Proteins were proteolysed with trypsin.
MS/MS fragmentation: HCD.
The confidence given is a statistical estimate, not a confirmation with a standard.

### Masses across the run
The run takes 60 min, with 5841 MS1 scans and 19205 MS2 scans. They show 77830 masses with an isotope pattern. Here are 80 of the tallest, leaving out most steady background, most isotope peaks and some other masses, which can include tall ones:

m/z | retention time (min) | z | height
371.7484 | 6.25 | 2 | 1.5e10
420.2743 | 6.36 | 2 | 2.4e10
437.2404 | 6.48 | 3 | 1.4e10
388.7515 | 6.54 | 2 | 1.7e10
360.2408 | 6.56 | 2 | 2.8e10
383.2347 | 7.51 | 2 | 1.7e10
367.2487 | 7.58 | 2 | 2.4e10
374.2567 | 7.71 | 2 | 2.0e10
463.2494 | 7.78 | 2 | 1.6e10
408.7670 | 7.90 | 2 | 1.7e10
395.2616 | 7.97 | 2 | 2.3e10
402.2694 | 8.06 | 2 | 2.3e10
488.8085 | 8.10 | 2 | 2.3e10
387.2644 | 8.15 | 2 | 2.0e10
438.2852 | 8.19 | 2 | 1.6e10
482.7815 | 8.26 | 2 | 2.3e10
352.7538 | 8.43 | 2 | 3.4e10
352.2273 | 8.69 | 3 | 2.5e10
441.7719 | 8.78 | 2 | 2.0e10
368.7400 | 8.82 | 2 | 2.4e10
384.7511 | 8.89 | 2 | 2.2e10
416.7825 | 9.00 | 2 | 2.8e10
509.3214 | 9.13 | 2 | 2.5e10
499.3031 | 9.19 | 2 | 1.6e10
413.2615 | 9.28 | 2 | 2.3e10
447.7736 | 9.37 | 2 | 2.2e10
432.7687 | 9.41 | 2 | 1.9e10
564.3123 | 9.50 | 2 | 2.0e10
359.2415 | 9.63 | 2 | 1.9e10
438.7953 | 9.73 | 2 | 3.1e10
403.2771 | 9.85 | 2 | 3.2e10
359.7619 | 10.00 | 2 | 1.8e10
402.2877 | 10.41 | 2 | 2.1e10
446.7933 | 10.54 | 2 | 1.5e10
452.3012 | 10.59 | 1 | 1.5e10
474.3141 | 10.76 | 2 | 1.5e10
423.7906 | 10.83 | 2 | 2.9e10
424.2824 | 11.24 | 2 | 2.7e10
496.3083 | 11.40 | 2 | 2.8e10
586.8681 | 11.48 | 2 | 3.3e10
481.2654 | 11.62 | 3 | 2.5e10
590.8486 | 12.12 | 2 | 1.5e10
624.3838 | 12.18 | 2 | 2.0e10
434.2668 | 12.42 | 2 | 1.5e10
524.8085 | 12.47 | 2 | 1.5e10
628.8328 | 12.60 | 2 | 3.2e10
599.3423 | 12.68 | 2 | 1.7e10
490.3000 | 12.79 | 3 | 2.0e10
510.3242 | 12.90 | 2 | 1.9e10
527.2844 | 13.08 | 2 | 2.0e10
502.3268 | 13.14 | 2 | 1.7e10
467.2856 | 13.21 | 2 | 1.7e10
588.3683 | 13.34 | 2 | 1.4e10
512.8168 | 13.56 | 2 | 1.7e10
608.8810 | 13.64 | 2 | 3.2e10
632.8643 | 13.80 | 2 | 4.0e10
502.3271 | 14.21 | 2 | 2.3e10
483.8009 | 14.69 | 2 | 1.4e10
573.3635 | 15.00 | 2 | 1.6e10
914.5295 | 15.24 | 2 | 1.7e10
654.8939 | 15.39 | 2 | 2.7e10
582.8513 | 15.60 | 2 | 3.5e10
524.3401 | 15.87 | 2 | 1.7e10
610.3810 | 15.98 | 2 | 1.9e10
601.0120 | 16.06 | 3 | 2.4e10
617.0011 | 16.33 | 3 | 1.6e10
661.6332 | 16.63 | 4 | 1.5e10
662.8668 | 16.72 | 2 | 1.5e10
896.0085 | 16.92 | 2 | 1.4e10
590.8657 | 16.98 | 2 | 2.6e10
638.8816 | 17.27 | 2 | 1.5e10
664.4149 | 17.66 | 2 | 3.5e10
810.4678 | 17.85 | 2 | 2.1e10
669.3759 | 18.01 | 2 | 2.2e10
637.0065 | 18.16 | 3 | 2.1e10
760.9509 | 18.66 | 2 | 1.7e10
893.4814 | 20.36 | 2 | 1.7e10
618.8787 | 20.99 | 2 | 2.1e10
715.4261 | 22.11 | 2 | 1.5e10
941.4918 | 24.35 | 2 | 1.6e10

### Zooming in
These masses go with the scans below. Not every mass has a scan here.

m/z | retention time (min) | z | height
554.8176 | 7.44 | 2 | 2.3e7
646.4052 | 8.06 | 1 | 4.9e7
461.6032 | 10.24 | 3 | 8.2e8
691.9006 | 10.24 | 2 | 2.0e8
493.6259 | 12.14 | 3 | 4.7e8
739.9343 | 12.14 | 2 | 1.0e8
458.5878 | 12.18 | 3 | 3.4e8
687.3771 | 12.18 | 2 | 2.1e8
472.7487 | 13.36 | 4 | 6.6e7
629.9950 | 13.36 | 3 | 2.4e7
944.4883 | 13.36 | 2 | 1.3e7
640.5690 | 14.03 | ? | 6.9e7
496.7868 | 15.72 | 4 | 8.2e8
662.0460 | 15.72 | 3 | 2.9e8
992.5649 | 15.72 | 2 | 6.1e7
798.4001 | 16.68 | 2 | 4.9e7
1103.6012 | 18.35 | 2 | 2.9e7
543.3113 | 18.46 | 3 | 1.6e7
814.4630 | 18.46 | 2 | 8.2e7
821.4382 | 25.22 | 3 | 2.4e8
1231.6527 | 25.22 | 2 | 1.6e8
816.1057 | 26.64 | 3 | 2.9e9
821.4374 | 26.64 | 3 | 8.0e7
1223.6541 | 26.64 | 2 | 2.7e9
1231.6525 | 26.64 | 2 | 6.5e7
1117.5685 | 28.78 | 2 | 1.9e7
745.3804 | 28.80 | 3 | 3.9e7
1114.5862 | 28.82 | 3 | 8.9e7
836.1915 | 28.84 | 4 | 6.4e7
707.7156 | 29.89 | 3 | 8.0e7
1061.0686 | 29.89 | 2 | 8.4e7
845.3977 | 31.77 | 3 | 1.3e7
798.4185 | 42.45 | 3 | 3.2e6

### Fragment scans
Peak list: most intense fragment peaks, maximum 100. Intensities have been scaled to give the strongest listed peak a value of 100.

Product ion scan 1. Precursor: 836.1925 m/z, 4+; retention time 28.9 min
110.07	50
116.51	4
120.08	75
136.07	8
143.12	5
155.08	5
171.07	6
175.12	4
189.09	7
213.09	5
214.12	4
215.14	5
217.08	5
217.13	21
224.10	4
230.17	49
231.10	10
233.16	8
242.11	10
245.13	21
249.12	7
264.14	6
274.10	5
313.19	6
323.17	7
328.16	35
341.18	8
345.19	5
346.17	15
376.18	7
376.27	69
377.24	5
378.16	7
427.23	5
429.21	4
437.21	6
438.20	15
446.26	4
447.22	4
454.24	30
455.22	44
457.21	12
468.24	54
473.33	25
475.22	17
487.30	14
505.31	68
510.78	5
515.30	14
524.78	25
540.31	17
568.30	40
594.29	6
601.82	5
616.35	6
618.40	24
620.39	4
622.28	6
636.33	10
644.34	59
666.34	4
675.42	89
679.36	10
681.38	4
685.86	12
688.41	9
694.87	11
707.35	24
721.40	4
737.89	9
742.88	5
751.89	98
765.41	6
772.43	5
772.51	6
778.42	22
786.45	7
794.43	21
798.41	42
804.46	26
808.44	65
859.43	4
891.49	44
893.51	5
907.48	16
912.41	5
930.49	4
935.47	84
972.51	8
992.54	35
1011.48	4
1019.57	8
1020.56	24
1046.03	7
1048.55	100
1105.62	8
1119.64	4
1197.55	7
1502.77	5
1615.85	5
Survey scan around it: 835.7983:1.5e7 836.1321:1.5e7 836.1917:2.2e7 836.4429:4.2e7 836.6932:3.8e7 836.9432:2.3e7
Identified fragments:
376.27,y1
505.31,y2
618.40,y3
675.42,y4
804.46,y5
891.49,y6
992.54,y7
1105.62,y8
345.19,b1
515.30,b3
644.34,b4
798.41,b6
935.47,b7
468.24,b7++
1048.55,b8
524.78,b8++
601.82,b10++
694.87,b12++
1502.77,b13
751.89,b13++
1615.85,b14
808.44,b14++
930.49,b16++
786.45,y5-H2O
636.33,b11-H2O++
685.86,b12-H2O++
742.88,b13-H2O++
487.30,a3
616.35,a4
907.48,a7
1020.56,a8
155.08,PG internal
171.07,TS-H2O internal
189.09,TS internal
213.09,TE-H2O internal
214.12,VN internal
215.14,LT internal
217.08,SE internal
217.13,PF-CO internal
224.10,PGS-H2O internal
231.10,TE internal
242.11,PGS internal
245.13,PF internal
249.12,FT internal
274.10,SEG internal
328.16,PFT-H2O internal
341.18,PGSV internal
346.17,PFT internal
378.16,FTE internal
455.22,PGSVN internal
475.22,PFTE internal
568.30,PGSVNI internal
622.28,PFTEF internal
110.07,imm. H
120.08,imm. F
230.17,whole tag
Possible identities:
1) (tmt)-DGIEPGHIPGSVNIPFTEFLTSEGLEK(tmt) (high)

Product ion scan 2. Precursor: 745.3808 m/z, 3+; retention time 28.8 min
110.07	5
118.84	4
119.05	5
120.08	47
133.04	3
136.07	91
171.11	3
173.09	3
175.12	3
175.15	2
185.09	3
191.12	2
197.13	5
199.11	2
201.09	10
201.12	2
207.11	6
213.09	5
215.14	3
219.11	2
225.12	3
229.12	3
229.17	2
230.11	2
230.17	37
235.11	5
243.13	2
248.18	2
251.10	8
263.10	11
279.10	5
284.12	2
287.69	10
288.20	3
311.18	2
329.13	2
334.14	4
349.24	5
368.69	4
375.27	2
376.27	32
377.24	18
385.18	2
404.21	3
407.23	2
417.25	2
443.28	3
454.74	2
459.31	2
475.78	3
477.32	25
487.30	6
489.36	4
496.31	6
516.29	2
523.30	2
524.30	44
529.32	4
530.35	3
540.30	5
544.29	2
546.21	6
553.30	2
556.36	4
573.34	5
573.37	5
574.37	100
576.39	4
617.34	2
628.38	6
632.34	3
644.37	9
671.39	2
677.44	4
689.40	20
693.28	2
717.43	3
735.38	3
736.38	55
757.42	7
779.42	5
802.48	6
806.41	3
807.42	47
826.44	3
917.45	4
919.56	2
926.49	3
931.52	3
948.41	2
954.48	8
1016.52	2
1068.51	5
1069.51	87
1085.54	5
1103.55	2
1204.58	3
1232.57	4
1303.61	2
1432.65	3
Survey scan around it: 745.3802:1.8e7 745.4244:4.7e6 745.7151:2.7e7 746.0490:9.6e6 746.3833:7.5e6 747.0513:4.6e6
Identified fragments:
376.27,y1
477.32,y2
574.37,y3
287.69,y3++
689.40,y4
802.48,y5
931.52,y6
377.24,b1
524.30,b2
736.38,b4
807.42,b5
954.48,b6
1069.51,b7
1232.57,b8
1303.61,b9
1432.65,b10
459.31,y2-H2O
556.36,y3-H2O
671.39,y4-H2O
349.24,a1
496.31,a2
779.42,a5
926.49,a6
1204.58,a8
171.11,PT-CO internal
173.09,AE-CO internal
185.09,PD-CO internal
191.12,AF-CO internal
199.11,PT internal
201.09,AE internal
201.12,LD-CO internal
207.11,YA-CO internal
213.09,PD internal
215.14,EL-CO internal
219.11,AF internal
225.12,EL-H2O internal
229.12,LD internal
235.11,YA internal
243.13,EL internal
251.10,DY-CO internal
263.10,FD internal
279.10,DY internal
284.12,PDA internal
334.14,DAF internal
546.21,PDAFD internal
120.08,imm. F
136.07,imm. Y
230.17,whole tag
Possible identities:
1) (tmt)-FFPDAFDYAELDPTK(tmt) (high)
Probably mixed in: (tmt)-AEVVEC(cam)VSLVELTSLK(tmt)/3 at m/z 745.42, with y2 489.36, b3 529.32, y3 576.39, b4 628.38, y4 677.44, b5 757.42, b6 917.45, y6 919.56, b7 1016.52, b8 1103.55

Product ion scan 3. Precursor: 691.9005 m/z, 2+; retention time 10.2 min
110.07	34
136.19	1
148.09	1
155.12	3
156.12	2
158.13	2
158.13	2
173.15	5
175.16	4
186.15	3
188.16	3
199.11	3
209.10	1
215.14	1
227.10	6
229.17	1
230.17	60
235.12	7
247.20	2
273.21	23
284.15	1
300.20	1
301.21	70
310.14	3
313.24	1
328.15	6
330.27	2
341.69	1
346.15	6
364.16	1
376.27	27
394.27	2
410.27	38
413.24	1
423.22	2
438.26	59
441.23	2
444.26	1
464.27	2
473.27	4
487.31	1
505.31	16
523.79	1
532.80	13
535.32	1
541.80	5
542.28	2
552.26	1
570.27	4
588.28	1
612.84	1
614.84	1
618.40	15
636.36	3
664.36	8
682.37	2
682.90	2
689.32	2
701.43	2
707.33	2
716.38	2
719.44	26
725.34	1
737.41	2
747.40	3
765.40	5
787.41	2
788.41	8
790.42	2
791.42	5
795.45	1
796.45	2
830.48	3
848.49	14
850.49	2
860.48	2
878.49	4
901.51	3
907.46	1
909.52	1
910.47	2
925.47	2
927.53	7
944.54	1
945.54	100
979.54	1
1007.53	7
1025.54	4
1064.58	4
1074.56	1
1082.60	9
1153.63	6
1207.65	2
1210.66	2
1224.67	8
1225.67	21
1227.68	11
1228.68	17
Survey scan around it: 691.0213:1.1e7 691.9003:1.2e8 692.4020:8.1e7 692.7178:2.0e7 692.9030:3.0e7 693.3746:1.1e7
Identified fragments:
376.27,y1
505.31,y2
618.40,y3
719.44,y4
848.49,y5
945.54,y6
473.27,y6++
1082.60,y7
541.80,y7++
301.21,b1
438.26,b2
535.32,b3
664.36,b4
765.40,b5
878.49,b6
1007.53,b7
487.31,y2-H2O
701.43,y4-H2O
830.48,y5-H2O
927.53,y6-H2O
464.27,y6-H2O++
1064.58,y7-H2O
532.80,y7-H2O++
747.40,b5-H2O
860.48,b6-H2O
273.21,a1
410.27,a2
636.36,a4
737.41,a5
850.49,a6
979.54,a7
682.90,precursor-H2O++
199.11,PE-CO internal
215.14,TL internal
227.10,PE internal
235.12,HP internal
310.14,PET-H2O internal
328.15,PET internal
346.15,HPE-H2O internal
364.16,HPE internal
441.23,PETL internal
570.27,PETLE internal
110.07,imm. H
230.17,whole tag
Possible identities:
1) (tmt)-AHPETLEK(tmt) (high)

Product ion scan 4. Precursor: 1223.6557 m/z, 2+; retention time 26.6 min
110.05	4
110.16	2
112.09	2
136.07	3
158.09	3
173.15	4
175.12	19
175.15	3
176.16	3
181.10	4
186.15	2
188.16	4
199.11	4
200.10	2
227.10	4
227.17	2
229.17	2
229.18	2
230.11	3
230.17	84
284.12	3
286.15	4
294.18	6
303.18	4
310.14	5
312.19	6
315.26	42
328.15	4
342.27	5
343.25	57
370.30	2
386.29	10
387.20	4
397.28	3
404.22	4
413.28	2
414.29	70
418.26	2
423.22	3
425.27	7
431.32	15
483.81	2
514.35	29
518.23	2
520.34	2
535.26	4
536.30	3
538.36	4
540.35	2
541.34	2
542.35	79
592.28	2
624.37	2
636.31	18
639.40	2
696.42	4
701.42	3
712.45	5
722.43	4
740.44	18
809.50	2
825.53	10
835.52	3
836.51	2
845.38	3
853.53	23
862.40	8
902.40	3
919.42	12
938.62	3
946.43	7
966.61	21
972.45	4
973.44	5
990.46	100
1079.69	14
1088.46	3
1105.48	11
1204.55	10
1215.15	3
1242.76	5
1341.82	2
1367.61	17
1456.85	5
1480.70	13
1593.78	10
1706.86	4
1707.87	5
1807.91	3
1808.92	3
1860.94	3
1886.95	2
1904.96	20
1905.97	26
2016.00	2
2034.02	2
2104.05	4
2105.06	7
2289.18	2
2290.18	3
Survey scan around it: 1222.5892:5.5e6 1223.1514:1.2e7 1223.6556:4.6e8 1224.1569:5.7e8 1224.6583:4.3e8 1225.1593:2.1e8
Identified fragments:
175.12,y1
303.18,y2
404.22,y3
535.26,y4
636.31,y5
862.40,y7
919.42,y8
990.46,y9
1105.48,y10
1204.55,y11
1367.61,y12
1480.70,y13
1593.78,y14
1706.86,y15
1807.91,y16
1904.96,y17
2104.05,y19
343.25,b1
414.29,b2
542.35,b3
639.40,b4
740.44,b5
853.53,b6
966.61,b7
1079.69,b8
1242.76,b9
1341.82,b10
1456.85,b11
158.09,y1-NH3
286.15,y2-NH3
387.20,y3-NH3
518.23,y4-NH3
845.38,y7-NH3
902.40,y8-NH3
972.45,y9-H2O
973.44,y9-NH3
1088.46,y10-NH3
1886.95,y17-H2O
2016.00,y18-NH3
722.43,b5-H2O
835.52,b6-H2O
836.51,b6-NH3
315.26,a1
386.29,a2
514.35,a3
712.45,a5
825.53,a6
938.62,a7
1215.15,precursor-NH3++
181.10,PT-H2O internal
199.11,PT internal
200.10,AQ internal
227.10,PE internal
227.17,LL internal
230.11,TQ internal
284.12,GPE internal
294.18,PTL-H2O internal
310.14,PET-H2O internal
312.19,PTL internal
328.15,PET internal
425.27,PTLL internal
538.36,PTLLL internal
701.42,PTLLLY internal
112.09,imm. R-NH3
136.07,imm. Y
230.17,whole tag
1707.87,y15 13C
1808.92,y16 13C
1905.97,y17 13C
2105.06,y19 13C
Possible identities:
1) (tmt)-IAQPTLLLYVDAGPETMTQR (high)

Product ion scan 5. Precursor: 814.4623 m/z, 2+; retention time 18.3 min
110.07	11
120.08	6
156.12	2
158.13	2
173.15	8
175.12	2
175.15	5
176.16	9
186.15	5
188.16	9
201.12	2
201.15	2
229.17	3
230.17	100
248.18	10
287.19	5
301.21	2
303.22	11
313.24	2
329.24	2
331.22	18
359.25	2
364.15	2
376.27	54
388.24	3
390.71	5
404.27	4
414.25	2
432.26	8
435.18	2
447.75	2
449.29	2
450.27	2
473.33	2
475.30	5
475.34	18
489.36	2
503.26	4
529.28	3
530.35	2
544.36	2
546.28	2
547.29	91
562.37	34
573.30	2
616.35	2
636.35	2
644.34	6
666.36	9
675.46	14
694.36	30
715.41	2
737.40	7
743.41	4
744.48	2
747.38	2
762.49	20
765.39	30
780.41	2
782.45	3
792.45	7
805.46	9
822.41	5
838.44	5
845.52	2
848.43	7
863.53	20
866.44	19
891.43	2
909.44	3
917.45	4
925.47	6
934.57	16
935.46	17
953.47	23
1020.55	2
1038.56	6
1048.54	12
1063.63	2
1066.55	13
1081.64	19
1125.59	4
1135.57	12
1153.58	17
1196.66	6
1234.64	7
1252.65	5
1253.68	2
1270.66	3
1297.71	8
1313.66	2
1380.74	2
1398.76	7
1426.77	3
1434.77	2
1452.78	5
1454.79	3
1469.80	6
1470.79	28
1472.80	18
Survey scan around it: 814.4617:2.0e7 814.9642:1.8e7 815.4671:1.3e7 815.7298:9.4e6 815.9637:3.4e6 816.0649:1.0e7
Identified fragments:
376.27,y1
475.34,y2
562.37,y3
675.46,y4
762.49,y5
863.53,y6
934.57,y7
1081.64,y8
1196.66,y9
1297.71,y10
331.22,b1
432.26,b2
547.29,b3
694.36,b4
765.39,b5
866.44,b6
953.47,b7
1066.55,b8
1153.58,b9
1252.65,b10
359.25,y1-NH3
544.36,y3-H2O
744.48,y5-H2O
845.52,y6-H2O
1063.63,y8-H2O
414.25,b2-H2O
529.28,b3-H2O
747.38,b5-H2O
848.43,b6-H2O
935.46,b7-H2O
1048.54,b8-H2O
1135.57,b9-H2O
1234.64,b10-H2O
303.22,a1
404.27,a2
666.36,a4
737.40,a5
838.44,a6
925.47,a7
1038.56,a8
1125.59,a9
805.46,precursor-H2O++
201.12,SL internal
364.15,TDF internal
435.18,TDFA internal
120.08,imm. F
230.17,whole tag
Possible identities:
1) (tmt)-TTDFATSLSVK(tmt) (high)

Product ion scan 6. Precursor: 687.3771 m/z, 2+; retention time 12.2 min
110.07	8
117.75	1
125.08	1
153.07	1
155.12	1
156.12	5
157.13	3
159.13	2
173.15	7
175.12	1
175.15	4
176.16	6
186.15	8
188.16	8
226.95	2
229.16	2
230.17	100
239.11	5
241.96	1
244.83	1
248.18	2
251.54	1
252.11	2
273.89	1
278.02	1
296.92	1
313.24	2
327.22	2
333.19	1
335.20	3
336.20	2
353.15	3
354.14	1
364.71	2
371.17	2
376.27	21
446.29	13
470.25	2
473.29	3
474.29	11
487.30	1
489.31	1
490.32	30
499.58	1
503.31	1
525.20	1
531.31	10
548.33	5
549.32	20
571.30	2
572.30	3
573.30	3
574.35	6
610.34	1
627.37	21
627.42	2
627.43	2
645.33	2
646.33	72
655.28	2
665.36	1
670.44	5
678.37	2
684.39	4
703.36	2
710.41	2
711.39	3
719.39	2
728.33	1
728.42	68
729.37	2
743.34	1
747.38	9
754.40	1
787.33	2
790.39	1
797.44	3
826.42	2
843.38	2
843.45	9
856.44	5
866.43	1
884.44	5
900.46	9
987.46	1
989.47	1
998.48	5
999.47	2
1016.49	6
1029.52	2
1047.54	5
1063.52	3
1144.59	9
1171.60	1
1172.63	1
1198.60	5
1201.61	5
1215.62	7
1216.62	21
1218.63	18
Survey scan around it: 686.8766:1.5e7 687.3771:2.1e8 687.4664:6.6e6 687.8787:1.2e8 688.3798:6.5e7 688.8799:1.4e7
Identified fragments:
376.27,y1
490.32,y2
627.37,y3
728.42,y4
364.71,y4++
843.45,y5
900.46,y6
1047.54,y7
327.22,b1
474.29,b2
531.31,b3
646.33,b4
747.38,b5
884.44,b6
998.48,b7
473.29,y2-NH3
610.34,y3-NH3
710.41,y4-H2O
711.39,y4-NH3
826.42,y5-NH3
1029.52,y7-H2O
729.37,b5-H2O
866.43,b6-H2O
446.29,a2
503.31,a3
719.39,a5
856.44,a6
678.37,precursor-H2O++
239.11,TH internal
252.11,HN internal
353.15,THN internal
354.14,N(deam)TH internal
110.07,imm. H
230.17,whole tag
Possible identities:
1) (tmt)-PFGN(deam)THNK(tmt) (high)

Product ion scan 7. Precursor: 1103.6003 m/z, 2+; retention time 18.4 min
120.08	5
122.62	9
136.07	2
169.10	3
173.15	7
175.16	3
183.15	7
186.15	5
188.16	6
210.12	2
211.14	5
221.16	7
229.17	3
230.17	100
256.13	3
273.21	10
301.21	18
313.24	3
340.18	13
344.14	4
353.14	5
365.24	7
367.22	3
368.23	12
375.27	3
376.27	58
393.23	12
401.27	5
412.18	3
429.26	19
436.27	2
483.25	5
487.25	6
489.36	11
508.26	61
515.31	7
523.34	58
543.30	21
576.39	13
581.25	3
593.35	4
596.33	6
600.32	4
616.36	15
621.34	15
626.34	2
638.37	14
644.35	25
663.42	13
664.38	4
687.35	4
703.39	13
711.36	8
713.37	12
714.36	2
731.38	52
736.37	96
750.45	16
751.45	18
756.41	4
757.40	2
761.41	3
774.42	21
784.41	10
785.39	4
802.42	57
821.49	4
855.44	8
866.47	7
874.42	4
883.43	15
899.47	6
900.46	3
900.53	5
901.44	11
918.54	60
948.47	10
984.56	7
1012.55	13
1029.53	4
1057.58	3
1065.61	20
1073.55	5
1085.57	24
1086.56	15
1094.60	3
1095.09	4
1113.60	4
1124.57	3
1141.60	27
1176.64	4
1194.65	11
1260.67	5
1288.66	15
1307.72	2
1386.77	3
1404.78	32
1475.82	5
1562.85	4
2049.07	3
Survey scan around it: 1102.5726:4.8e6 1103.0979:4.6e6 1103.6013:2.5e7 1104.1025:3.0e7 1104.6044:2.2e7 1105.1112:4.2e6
Identified fragments:
376.27,y1
489.36,y2
576.39,y3
663.42,y4
750.45,y5
821.49,y6
918.54,y7
1065.61,y8
1194.65,y9
1307.72,y10
1404.78,y11
1475.82,y12
1562.85,y13
301.21,b1
429.26,b2
543.30,b3
644.35,b4
731.38,b5
802.42,b6
899.47,b7
1012.55,b8
1141.60,b9
1288.66,b10
900.53,y7-H2O
1176.64,y9-H2O
1386.77,y11-H2O
626.34,b4-H2O
713.37,b5-H2O
714.36,b5-NH3
784.41,b6-H2O
785.39,b6-NH3
1124.57,b9-NH3
273.21,a1
401.27,a2
515.31,a3
616.36,a4
703.39,a5
774.42,a6
984.56,a8
1113.60,a9
1260.67,a10
1094.60,precursor-H2O++
1095.09,precursor-NH3++
169.10,AP internal
183.15,PI-CO internal
211.14,PI internal
256.13,SAP internal
340.18,PIE internal
487.25,PIEF internal
120.08,imm. F
230.17,whole tag
Possible identities:
1) (tmt)-AQNTSAPIEFPASSSIK(tmt) (high)

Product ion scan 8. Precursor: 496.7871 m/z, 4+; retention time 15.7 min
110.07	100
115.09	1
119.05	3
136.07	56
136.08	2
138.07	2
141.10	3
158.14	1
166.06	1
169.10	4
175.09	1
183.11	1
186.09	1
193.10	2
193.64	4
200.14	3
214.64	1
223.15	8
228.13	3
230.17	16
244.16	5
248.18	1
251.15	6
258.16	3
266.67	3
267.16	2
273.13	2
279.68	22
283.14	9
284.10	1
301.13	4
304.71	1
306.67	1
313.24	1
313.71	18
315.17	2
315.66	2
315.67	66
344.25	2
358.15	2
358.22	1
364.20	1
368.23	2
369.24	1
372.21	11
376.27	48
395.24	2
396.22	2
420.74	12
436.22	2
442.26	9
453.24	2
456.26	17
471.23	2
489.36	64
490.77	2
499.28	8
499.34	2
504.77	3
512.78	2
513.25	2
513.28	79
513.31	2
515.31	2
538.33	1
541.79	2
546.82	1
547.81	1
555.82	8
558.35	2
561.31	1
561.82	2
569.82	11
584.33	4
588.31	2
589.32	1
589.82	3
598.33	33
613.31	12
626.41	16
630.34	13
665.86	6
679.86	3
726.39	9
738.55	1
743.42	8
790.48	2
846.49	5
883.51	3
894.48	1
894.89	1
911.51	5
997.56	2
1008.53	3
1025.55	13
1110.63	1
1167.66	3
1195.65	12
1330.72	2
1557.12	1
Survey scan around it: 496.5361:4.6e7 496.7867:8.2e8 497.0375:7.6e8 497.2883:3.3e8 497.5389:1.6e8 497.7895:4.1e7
Identified fragments:
376.27,y1
489.36,y2
626.41,y3
313.71,y3++
395.24,y4++
846.49,y5
193.64,b1++
515.31,b2
258.16,b2++
630.34,b3
315.67,b3++
743.42,b4
372.21,b4++
420.74,b5++
911.51,b6
456.26,b6++
1025.55,b7
513.28,b7++
569.82,b8++
1195.65,b9
598.33,b9++
679.86,b10++
613.31,b3-NH3
306.67,b3-H2O++
726.39,b4-NH3
894.48,b6-NH3
1008.53,b7-NH3
504.77,b7-NH3++
561.31,b8-NH3++
589.32,b9-H2O++
589.82,b9-NH3++
883.51,a6
997.56,a7
1167.66,a9
141.10,PA-CO internal
169.10,PA internal
186.09,AN internal
200.14,NL-CO internal
223.15,HL-CO internal
228.13,NL internal
251.15,HL internal
273.13,YH-CO internal
283.14,PAN internal
301.13,YH internal
358.15,GYH internal
396.22,LPAN internal
453.24,PANLG internal
471.23,LGYH internal
110.07,imm. H
136.07,imm. Y
230.17,whole tag
Possible identities:
1) (tmt)-REDLPANLGYHLK(tmt) (high)

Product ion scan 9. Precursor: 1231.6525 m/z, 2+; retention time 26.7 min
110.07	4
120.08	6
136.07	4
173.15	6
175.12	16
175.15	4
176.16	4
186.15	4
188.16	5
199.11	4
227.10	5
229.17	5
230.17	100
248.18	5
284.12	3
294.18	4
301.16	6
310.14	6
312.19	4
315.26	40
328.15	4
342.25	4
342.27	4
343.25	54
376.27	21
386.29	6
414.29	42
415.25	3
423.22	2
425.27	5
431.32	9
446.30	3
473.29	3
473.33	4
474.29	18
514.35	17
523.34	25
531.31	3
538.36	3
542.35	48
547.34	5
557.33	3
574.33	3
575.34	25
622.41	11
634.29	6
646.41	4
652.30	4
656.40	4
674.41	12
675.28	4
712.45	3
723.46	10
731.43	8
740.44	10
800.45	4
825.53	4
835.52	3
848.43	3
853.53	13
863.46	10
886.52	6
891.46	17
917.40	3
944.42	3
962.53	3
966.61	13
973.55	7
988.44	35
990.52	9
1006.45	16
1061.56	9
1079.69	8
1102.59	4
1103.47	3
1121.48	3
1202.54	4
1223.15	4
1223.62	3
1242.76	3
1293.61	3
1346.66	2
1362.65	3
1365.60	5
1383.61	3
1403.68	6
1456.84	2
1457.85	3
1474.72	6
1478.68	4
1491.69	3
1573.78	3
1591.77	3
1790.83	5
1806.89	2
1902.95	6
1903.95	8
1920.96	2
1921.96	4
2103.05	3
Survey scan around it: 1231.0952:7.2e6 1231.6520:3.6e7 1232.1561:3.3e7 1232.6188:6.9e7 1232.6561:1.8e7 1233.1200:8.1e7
Compared with scan 4, this peptide measures about 15.99 Da heavier. The peaks in common include that scan's b3, b5, b6, b7, b8, b9, b11 and y1. Shifted by that mass: that scan's y5 to 652.30, y9 to 1006.45, y10 to 1121.48, y12 to 1383.61, y17 to 1920.96.
Identified fragments:
175.12,y1
652.30,y5
1006.45,y9
1121.48,y10
1383.61,y12
1920.96,y17
343.25,b1
414.29,b2
542.35,b3
740.44,b5
853.53,b6
966.61,b7
1079.69,b8
1242.76,b9
1456.84,b11
634.29,y5-H2O
917.40,y8-H2O
988.44,y9-H2O
1103.47,y10-H2O
1202.54,y11-H2O
1365.60,y12-H2O
1478.68,y13-H2O
1591.77,y14-H2O
1806.89,y16-NH3
1902.95,y17-H2O
835.52,b6-H2O
315.26,a1
386.29,a2
514.35,a3
712.45,a5
825.53,a6
1223.15,precursor-NH3++
199.11,PT internal
227.10,PE internal
284.12,GPE internal
294.18,PTL-H2O internal
310.14,PET-H2O internal
312.19,PTL internal
328.15,PET internal
425.27,PTLL internal
538.36,PTLLL internal
136.07,imm. Y
230.17,whole tag
1457.85,b11 13C
1903.95,y17-H2O 13C
1921.96,y17 13C
Possible identities:
1) (tmt)-IAQPTLLLYVDAGPETM(ox)TQR (high)

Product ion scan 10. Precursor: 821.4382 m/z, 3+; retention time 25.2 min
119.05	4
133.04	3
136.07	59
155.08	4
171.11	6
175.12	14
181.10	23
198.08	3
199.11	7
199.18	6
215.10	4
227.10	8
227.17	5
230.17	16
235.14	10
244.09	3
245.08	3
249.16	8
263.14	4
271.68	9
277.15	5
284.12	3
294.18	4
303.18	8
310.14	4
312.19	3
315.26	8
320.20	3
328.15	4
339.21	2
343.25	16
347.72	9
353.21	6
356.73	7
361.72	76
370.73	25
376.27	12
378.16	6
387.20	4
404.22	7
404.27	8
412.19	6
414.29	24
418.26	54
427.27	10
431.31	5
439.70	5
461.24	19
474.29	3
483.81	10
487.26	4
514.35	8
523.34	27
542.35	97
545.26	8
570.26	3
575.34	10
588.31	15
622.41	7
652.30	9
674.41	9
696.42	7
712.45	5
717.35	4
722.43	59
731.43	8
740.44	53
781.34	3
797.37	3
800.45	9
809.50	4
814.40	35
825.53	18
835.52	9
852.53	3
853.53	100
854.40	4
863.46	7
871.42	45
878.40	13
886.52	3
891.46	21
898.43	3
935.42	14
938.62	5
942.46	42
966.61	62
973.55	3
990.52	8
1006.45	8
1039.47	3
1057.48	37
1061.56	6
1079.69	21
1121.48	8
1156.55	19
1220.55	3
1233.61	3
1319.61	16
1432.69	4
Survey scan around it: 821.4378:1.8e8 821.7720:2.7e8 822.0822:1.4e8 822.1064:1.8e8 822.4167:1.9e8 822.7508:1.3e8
The same neutral mass as scan 9, in a different charge state. Shared peaks include scan 9's b5, b6, b7, b8, y1, y5, y9 and y10.
Identified fragments:
175.12,y1
303.18,y2
404.22,y3
652.30,y5
781.34,y6
878.40,y7
439.70,y7++
935.42,y8
1006.45,y9
1121.48,y10
1220.55,y11
343.25,b1
414.29,b2
542.35,b3
740.44,b5
853.53,b6
966.61,b7
1079.69,b8
387.20,y3-NH3
487.26,y4-CH4SO
588.31,y5-CH4SO
717.35,y6-CH4SO
814.40,y7-CH4SO
871.42,y8-CH4SO
942.46,y9-CH4SO
1057.48,y10-CH4SO
1156.55,y11-CH4SO
1319.61,y12-CH4SO
1432.69,y13-CH4SO
722.43,b5-H2O
835.52,b6-H2O
315.26,a1
514.35,a3
712.45,a5
825.53,a6
938.62,a7
155.08,GP internal
171.11,PT-CO internal
181.10,PT-H2O internal
199.11,PT internal
199.18,LL-CO internal
215.10,VD internal
227.10,PE internal
227.17,LL internal
235.14,YV-CO internal
244.09,DAG internal
249.16,LY-CO internal
263.14,YV internal
277.15,LY internal
284.12,GPE internal
294.18,PTL-H2O internal
310.14,PET-H2O internal
312.19,PTL internal
328.15,PET internal
378.16,YVD internal
136.07,imm. Y
230.17,whole tag
Possible identities:
1) (tmt)-IAQPTLLLYVDAGPETM(ox)TQR (high)

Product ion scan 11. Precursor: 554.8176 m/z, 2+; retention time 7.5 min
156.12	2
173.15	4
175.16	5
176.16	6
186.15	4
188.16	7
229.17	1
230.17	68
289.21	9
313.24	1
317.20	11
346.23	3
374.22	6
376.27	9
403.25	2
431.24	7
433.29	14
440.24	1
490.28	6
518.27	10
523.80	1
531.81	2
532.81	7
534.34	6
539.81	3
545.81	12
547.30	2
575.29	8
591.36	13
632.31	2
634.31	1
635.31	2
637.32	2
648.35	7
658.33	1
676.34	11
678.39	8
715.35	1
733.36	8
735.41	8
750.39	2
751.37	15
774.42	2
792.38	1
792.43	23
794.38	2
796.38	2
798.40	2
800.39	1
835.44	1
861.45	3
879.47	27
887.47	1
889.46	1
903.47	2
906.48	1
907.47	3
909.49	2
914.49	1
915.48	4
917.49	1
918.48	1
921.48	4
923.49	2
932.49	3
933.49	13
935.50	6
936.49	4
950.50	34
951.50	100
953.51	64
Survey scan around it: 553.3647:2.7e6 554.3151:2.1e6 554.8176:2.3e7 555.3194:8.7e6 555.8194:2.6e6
Identified fragments:
376.27,y1
433.29,y2
534.34,y3
591.36,y4
678.39,y5
735.41,y6
792.43,y7
317.20,b1
374.22,b2
431.24,b3
518.27,b4
575.29,b5
676.34,b6
733.36,b7
774.42,y7-H2O
658.33,b6-H2O
715.35,b7-H2O
289.21,a1
346.23,a2
403.25,a3
490.28,a4
547.30,a5
648.35,a6
545.81,precursor-H2O++
230.17,whole tag
Possible identities:
1) (tmt)-SGGSGTGK(tmt) (high)

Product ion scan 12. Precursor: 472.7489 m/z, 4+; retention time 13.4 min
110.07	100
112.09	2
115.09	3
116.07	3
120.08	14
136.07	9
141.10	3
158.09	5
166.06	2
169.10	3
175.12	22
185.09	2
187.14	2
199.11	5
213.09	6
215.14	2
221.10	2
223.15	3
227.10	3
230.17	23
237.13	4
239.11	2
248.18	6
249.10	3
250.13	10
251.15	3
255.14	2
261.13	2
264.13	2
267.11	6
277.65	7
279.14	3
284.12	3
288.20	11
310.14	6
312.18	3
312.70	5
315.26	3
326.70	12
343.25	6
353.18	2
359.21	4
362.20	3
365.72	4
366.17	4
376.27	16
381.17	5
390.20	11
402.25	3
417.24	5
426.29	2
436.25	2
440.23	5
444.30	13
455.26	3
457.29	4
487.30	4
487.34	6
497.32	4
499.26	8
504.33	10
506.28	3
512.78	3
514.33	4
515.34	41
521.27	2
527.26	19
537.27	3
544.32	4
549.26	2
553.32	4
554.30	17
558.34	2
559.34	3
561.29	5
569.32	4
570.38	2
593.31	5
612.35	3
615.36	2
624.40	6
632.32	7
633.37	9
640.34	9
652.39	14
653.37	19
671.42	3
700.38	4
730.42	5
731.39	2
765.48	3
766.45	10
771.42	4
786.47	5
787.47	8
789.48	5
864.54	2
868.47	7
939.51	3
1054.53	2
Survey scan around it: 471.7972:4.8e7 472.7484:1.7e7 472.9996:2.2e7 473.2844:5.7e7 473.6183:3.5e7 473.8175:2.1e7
Identified fragments:
175.12,y1
312.18,y2
440.23,y3
553.32,y4
700.38,y5
771.42,y6
868.47,y7
939.51,y8
1054.53,y9
390.20,b1
527.26,b2
264.13,b2++
640.34,b3
158.09,y1-NH3
362.20,a1
499.26,a2
612.35,a3
284.12,PDA internal
310.14,PPD internal
381.17,PPDA internal
549.26,PPDAPA internal
110.07,imm. H
112.09,imm. R-NH3
120.08,imm. F
230.17,whole tag
Possible identities:
1) (tmt)-C(cam)HIPPDAPAFIQHR (high)

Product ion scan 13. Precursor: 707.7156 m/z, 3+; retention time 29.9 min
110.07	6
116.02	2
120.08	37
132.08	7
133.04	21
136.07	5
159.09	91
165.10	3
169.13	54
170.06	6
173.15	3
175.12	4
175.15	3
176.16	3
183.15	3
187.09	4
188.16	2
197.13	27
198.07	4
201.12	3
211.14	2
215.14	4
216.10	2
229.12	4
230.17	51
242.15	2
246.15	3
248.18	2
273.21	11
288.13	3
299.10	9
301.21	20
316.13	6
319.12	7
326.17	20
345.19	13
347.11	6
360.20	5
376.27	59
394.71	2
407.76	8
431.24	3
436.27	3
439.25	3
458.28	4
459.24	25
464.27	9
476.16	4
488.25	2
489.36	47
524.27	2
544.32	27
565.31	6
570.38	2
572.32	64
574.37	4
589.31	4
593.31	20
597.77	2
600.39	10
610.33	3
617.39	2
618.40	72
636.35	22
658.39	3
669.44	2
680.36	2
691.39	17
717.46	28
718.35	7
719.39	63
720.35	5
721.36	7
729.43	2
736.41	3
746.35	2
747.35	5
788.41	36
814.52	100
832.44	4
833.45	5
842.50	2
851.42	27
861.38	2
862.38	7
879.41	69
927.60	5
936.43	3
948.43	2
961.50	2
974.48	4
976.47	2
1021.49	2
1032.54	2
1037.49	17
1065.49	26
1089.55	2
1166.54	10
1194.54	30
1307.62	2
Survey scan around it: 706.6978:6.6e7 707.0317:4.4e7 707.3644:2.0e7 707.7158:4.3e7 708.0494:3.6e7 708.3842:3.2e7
Identified fragments:
376.27,y1
489.36,y2
618.40,y3
717.46,y4
814.52,y5
407.76,y5++
927.60,y6
345.19,b1
459.24,b2
572.32,b3
719.39,b4
879.41,b5
1065.49,b6
1194.54,b7
1307.62,b8
600.39,y3-H2O
862.38,b5-NH3
431.24,a2
544.32,a3
691.39,a4
851.42,a5
1037.49,a6
1166.54,a7
169.13,PV-CO internal
183.15,IP-CO internal
197.13,PV internal
201.12,VE-CO internal
211.14,IP internal
229.12,VE internal
288.13,WE-CO internal
316.13,WE internal
319.12,C(cam)W-CO internal
326.17,PVE internal
347.11,C(cam)W internal
439.25,EIPV internal
476.16,C(cam)WE internal
120.08,imm. F
133.04,imm. C(cam)
159.09,imm. W
230.17,whole tag
Possible identities:
1) (tmt)-DNLFC(cam)WEIPVEIK(tmt) (high)
Probably mixed in: (tmt)-DLMELQALIDSHFEAR/3 at m/z 706.36, with y1 175.12, y2 246.15, b2 458.28, b3 589.31, b4 718.35, y6 746.35, y7 861.38

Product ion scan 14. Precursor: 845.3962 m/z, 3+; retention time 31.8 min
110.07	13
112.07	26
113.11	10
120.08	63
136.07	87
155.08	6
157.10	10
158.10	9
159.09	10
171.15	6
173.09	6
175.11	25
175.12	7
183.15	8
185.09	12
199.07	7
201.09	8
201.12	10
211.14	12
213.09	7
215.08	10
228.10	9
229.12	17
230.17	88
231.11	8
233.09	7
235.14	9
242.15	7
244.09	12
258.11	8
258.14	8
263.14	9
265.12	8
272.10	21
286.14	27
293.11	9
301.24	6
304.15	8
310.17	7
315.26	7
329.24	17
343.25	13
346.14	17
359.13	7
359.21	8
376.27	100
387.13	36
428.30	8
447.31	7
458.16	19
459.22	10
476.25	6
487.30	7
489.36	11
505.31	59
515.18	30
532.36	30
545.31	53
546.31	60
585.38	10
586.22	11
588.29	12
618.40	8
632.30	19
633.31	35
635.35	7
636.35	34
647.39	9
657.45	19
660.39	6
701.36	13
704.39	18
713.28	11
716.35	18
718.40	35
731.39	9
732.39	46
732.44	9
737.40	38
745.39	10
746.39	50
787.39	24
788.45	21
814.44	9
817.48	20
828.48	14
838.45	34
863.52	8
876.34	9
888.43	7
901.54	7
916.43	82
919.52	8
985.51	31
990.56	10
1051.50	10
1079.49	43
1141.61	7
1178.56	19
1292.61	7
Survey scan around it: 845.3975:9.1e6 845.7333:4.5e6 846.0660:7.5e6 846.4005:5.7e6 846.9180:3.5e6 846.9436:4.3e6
Identified fragments: no assignments
Possible identities: none found

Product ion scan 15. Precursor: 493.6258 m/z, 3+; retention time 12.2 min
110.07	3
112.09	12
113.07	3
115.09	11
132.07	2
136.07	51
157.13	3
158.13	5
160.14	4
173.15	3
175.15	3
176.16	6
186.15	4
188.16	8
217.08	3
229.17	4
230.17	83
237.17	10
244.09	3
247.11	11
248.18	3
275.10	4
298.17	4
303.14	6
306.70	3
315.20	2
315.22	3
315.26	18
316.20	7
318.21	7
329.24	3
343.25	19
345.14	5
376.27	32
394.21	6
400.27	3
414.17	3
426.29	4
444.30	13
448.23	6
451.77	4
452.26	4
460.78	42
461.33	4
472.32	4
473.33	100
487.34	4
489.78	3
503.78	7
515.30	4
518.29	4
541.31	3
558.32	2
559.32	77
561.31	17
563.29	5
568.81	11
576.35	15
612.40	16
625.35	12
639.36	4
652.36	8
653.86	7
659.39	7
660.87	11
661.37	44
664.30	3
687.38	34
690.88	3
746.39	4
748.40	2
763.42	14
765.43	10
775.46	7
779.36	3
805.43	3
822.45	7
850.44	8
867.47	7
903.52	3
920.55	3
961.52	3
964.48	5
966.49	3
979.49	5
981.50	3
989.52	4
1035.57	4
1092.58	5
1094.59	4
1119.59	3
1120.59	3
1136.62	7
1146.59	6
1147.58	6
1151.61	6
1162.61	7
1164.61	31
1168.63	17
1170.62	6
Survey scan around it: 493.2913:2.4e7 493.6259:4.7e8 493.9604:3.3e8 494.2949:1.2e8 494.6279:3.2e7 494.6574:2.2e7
Identified fragments:
376.27,y1
473.33,y2
237.17,y2++
315.22,y3++
920.55,y5
460.78,y5++
1035.57,y6
518.29,y6++
1136.62,y7
568.81,y7++
343.25,b1
444.30,b2
559.32,b3
687.38,b4
850.44,b5
503.78,b6++
612.40,y3-NH3
306.70,y3-NH3++
775.46,y4-NH3
903.52,y5-NH3
452.26,y5-NH3++
1119.59,y7-NH3
426.29,b2-H2O
541.31,b3-H2O
989.52,b6-NH3
315.26,a1
659.39,a4
822.45,a5
217.08,TD internal
244.09,DQ internal
345.14,TDQ internal
448.23,QYR internal
112.09,imm. R-NH3
136.07,imm. Y
230.17,whole tag
1120.59,y7-NH3 13C
Possible identities:
1) (tmt)-ITDQYRPK(tmt) (high)

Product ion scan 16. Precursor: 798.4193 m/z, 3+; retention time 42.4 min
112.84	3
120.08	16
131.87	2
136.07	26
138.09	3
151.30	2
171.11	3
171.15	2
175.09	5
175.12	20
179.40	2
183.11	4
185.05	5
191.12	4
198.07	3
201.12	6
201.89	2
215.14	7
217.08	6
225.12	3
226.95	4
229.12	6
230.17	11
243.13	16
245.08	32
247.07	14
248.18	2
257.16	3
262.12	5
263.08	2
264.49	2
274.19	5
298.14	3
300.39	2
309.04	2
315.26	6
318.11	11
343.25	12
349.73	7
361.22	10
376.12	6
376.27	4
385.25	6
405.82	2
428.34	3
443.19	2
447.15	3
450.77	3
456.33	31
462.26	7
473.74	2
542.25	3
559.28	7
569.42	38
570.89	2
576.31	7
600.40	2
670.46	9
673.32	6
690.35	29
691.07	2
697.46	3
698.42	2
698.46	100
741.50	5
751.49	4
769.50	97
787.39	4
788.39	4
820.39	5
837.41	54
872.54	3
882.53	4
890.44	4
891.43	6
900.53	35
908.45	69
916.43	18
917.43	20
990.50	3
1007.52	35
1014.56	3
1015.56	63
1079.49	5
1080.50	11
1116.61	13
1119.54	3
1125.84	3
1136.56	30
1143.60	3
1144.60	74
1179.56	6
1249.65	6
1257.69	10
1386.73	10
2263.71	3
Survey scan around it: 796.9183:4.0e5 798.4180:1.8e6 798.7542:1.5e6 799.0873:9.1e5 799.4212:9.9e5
Identified fragments:
175.12,y1
274.19,y2
361.22,y3
462.26,y4
576.31,y5
690.35,y6
837.41,y7
908.45,y8
1007.52,y9
1136.56,y10
1249.65,y11
343.25,b1
456.33,b2
569.42,b3
698.46,b4
769.50,b5
900.53,b6
1015.56,b7
1144.60,b8
1257.69,b9
1386.73,b10
257.16,y2-NH3
559.28,y5-NH3
673.32,y6-NH3
820.39,y7-NH3
890.44,y8-H2O
891.43,y8-NH3
990.50,y9-NH3
1119.54,y10-NH3
751.49,b5-H2O
882.53,b6-H2O
315.26,a1
428.34,a2
670.46,a4
741.50,a5
872.54,a6
1116.61,a8
171.11,VA internal
201.12,EV-CO internal
215.14,LE-CO internal
217.08,DE-CO internal
225.12,LE-H2O internal
229.12,EV internal
243.13,LE internal
245.08,DE internal
247.07,MD internal
262.12,FN internal
318.11,AMD internal
376.12,MDE internal
447.15,EAMD internal
120.08,imm. F
230.17,whole tag
Possible identities:
1) (tmt)-LLLEAMDELEVAFNNTSVR (high)

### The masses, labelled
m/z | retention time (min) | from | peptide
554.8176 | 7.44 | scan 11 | (tmt)-SGGSGTGK(tmt)
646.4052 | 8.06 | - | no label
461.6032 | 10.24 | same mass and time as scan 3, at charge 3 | (tmt)-AHPETLEK(tmt)
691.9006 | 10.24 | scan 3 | (tmt)-AHPETLEK(tmt)
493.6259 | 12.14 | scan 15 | (tmt)-ITDQYRPK(tmt)
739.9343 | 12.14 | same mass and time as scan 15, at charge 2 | (tmt)-ITDQYRPK(tmt)
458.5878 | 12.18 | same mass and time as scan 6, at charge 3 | (tmt)-PFGN(deam)THNK(tmt)
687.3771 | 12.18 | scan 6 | (tmt)-PFGN(deam)THNK(tmt)
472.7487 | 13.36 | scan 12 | (tmt)-C(cam)HIPPDAPAFIQHR
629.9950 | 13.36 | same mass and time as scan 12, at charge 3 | (tmt)-C(cam)HIPPDAPAFIQHR
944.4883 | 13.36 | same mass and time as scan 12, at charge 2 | (tmt)-C(cam)HIPPDAPAFIQHR
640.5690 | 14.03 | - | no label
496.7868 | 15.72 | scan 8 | (tmt)-REDLPANLGYHLK(tmt)
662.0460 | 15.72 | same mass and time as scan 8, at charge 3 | (tmt)-REDLPANLGYHLK(tmt)
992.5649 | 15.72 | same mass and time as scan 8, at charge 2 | (tmt)-REDLPANLGYHLK(tmt)
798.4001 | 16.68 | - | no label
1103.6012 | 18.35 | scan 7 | (tmt)-AQNTSAPIEFPASSSIK(tmt)
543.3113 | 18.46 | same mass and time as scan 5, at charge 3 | (tmt)-TTDFATSLSVK(tmt)
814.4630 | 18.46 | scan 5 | (tmt)-TTDFATSLSVK(tmt)
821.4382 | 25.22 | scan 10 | (tmt)-IAQPTLLLYVDAGPETM(ox)TQR
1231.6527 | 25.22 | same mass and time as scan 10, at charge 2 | (tmt)-IAQPTLLLYVDAGPETM(ox)TQR
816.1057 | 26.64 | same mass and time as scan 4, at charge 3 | (tmt)-IAQPTLLLYVDAGPETMTQR
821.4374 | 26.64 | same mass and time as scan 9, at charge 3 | (tmt)-IAQPTLLLYVDAGPETM(ox)TQR
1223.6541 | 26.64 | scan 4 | (tmt)-IAQPTLLLYVDAGPETMTQR
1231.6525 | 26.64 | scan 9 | (tmt)-IAQPTLLLYVDAGPETM(ox)TQR
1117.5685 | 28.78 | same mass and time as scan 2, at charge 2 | (tmt)-FFPDAFDYAELDPTK(tmt)
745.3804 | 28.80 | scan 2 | (tmt)-FFPDAFDYAELDPTK(tmt)
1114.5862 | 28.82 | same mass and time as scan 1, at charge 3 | (tmt)-DGIEPGHIPGSVNIPFTEFLTSEGLEK(tmt)
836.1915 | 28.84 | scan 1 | (tmt)-DGIEPGHIPGSVNIPFTEFLTSEGLEK(tmt)
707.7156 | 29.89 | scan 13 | (tmt)-DNLFC(cam)WEIPVEIK(tmt)
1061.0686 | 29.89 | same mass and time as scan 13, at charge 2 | (tmt)-DNLFC(cam)WEIPVEIK(tmt)
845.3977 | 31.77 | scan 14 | no label
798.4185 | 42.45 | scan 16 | (tmt)-LLLEAMDELEVAFNNTSVR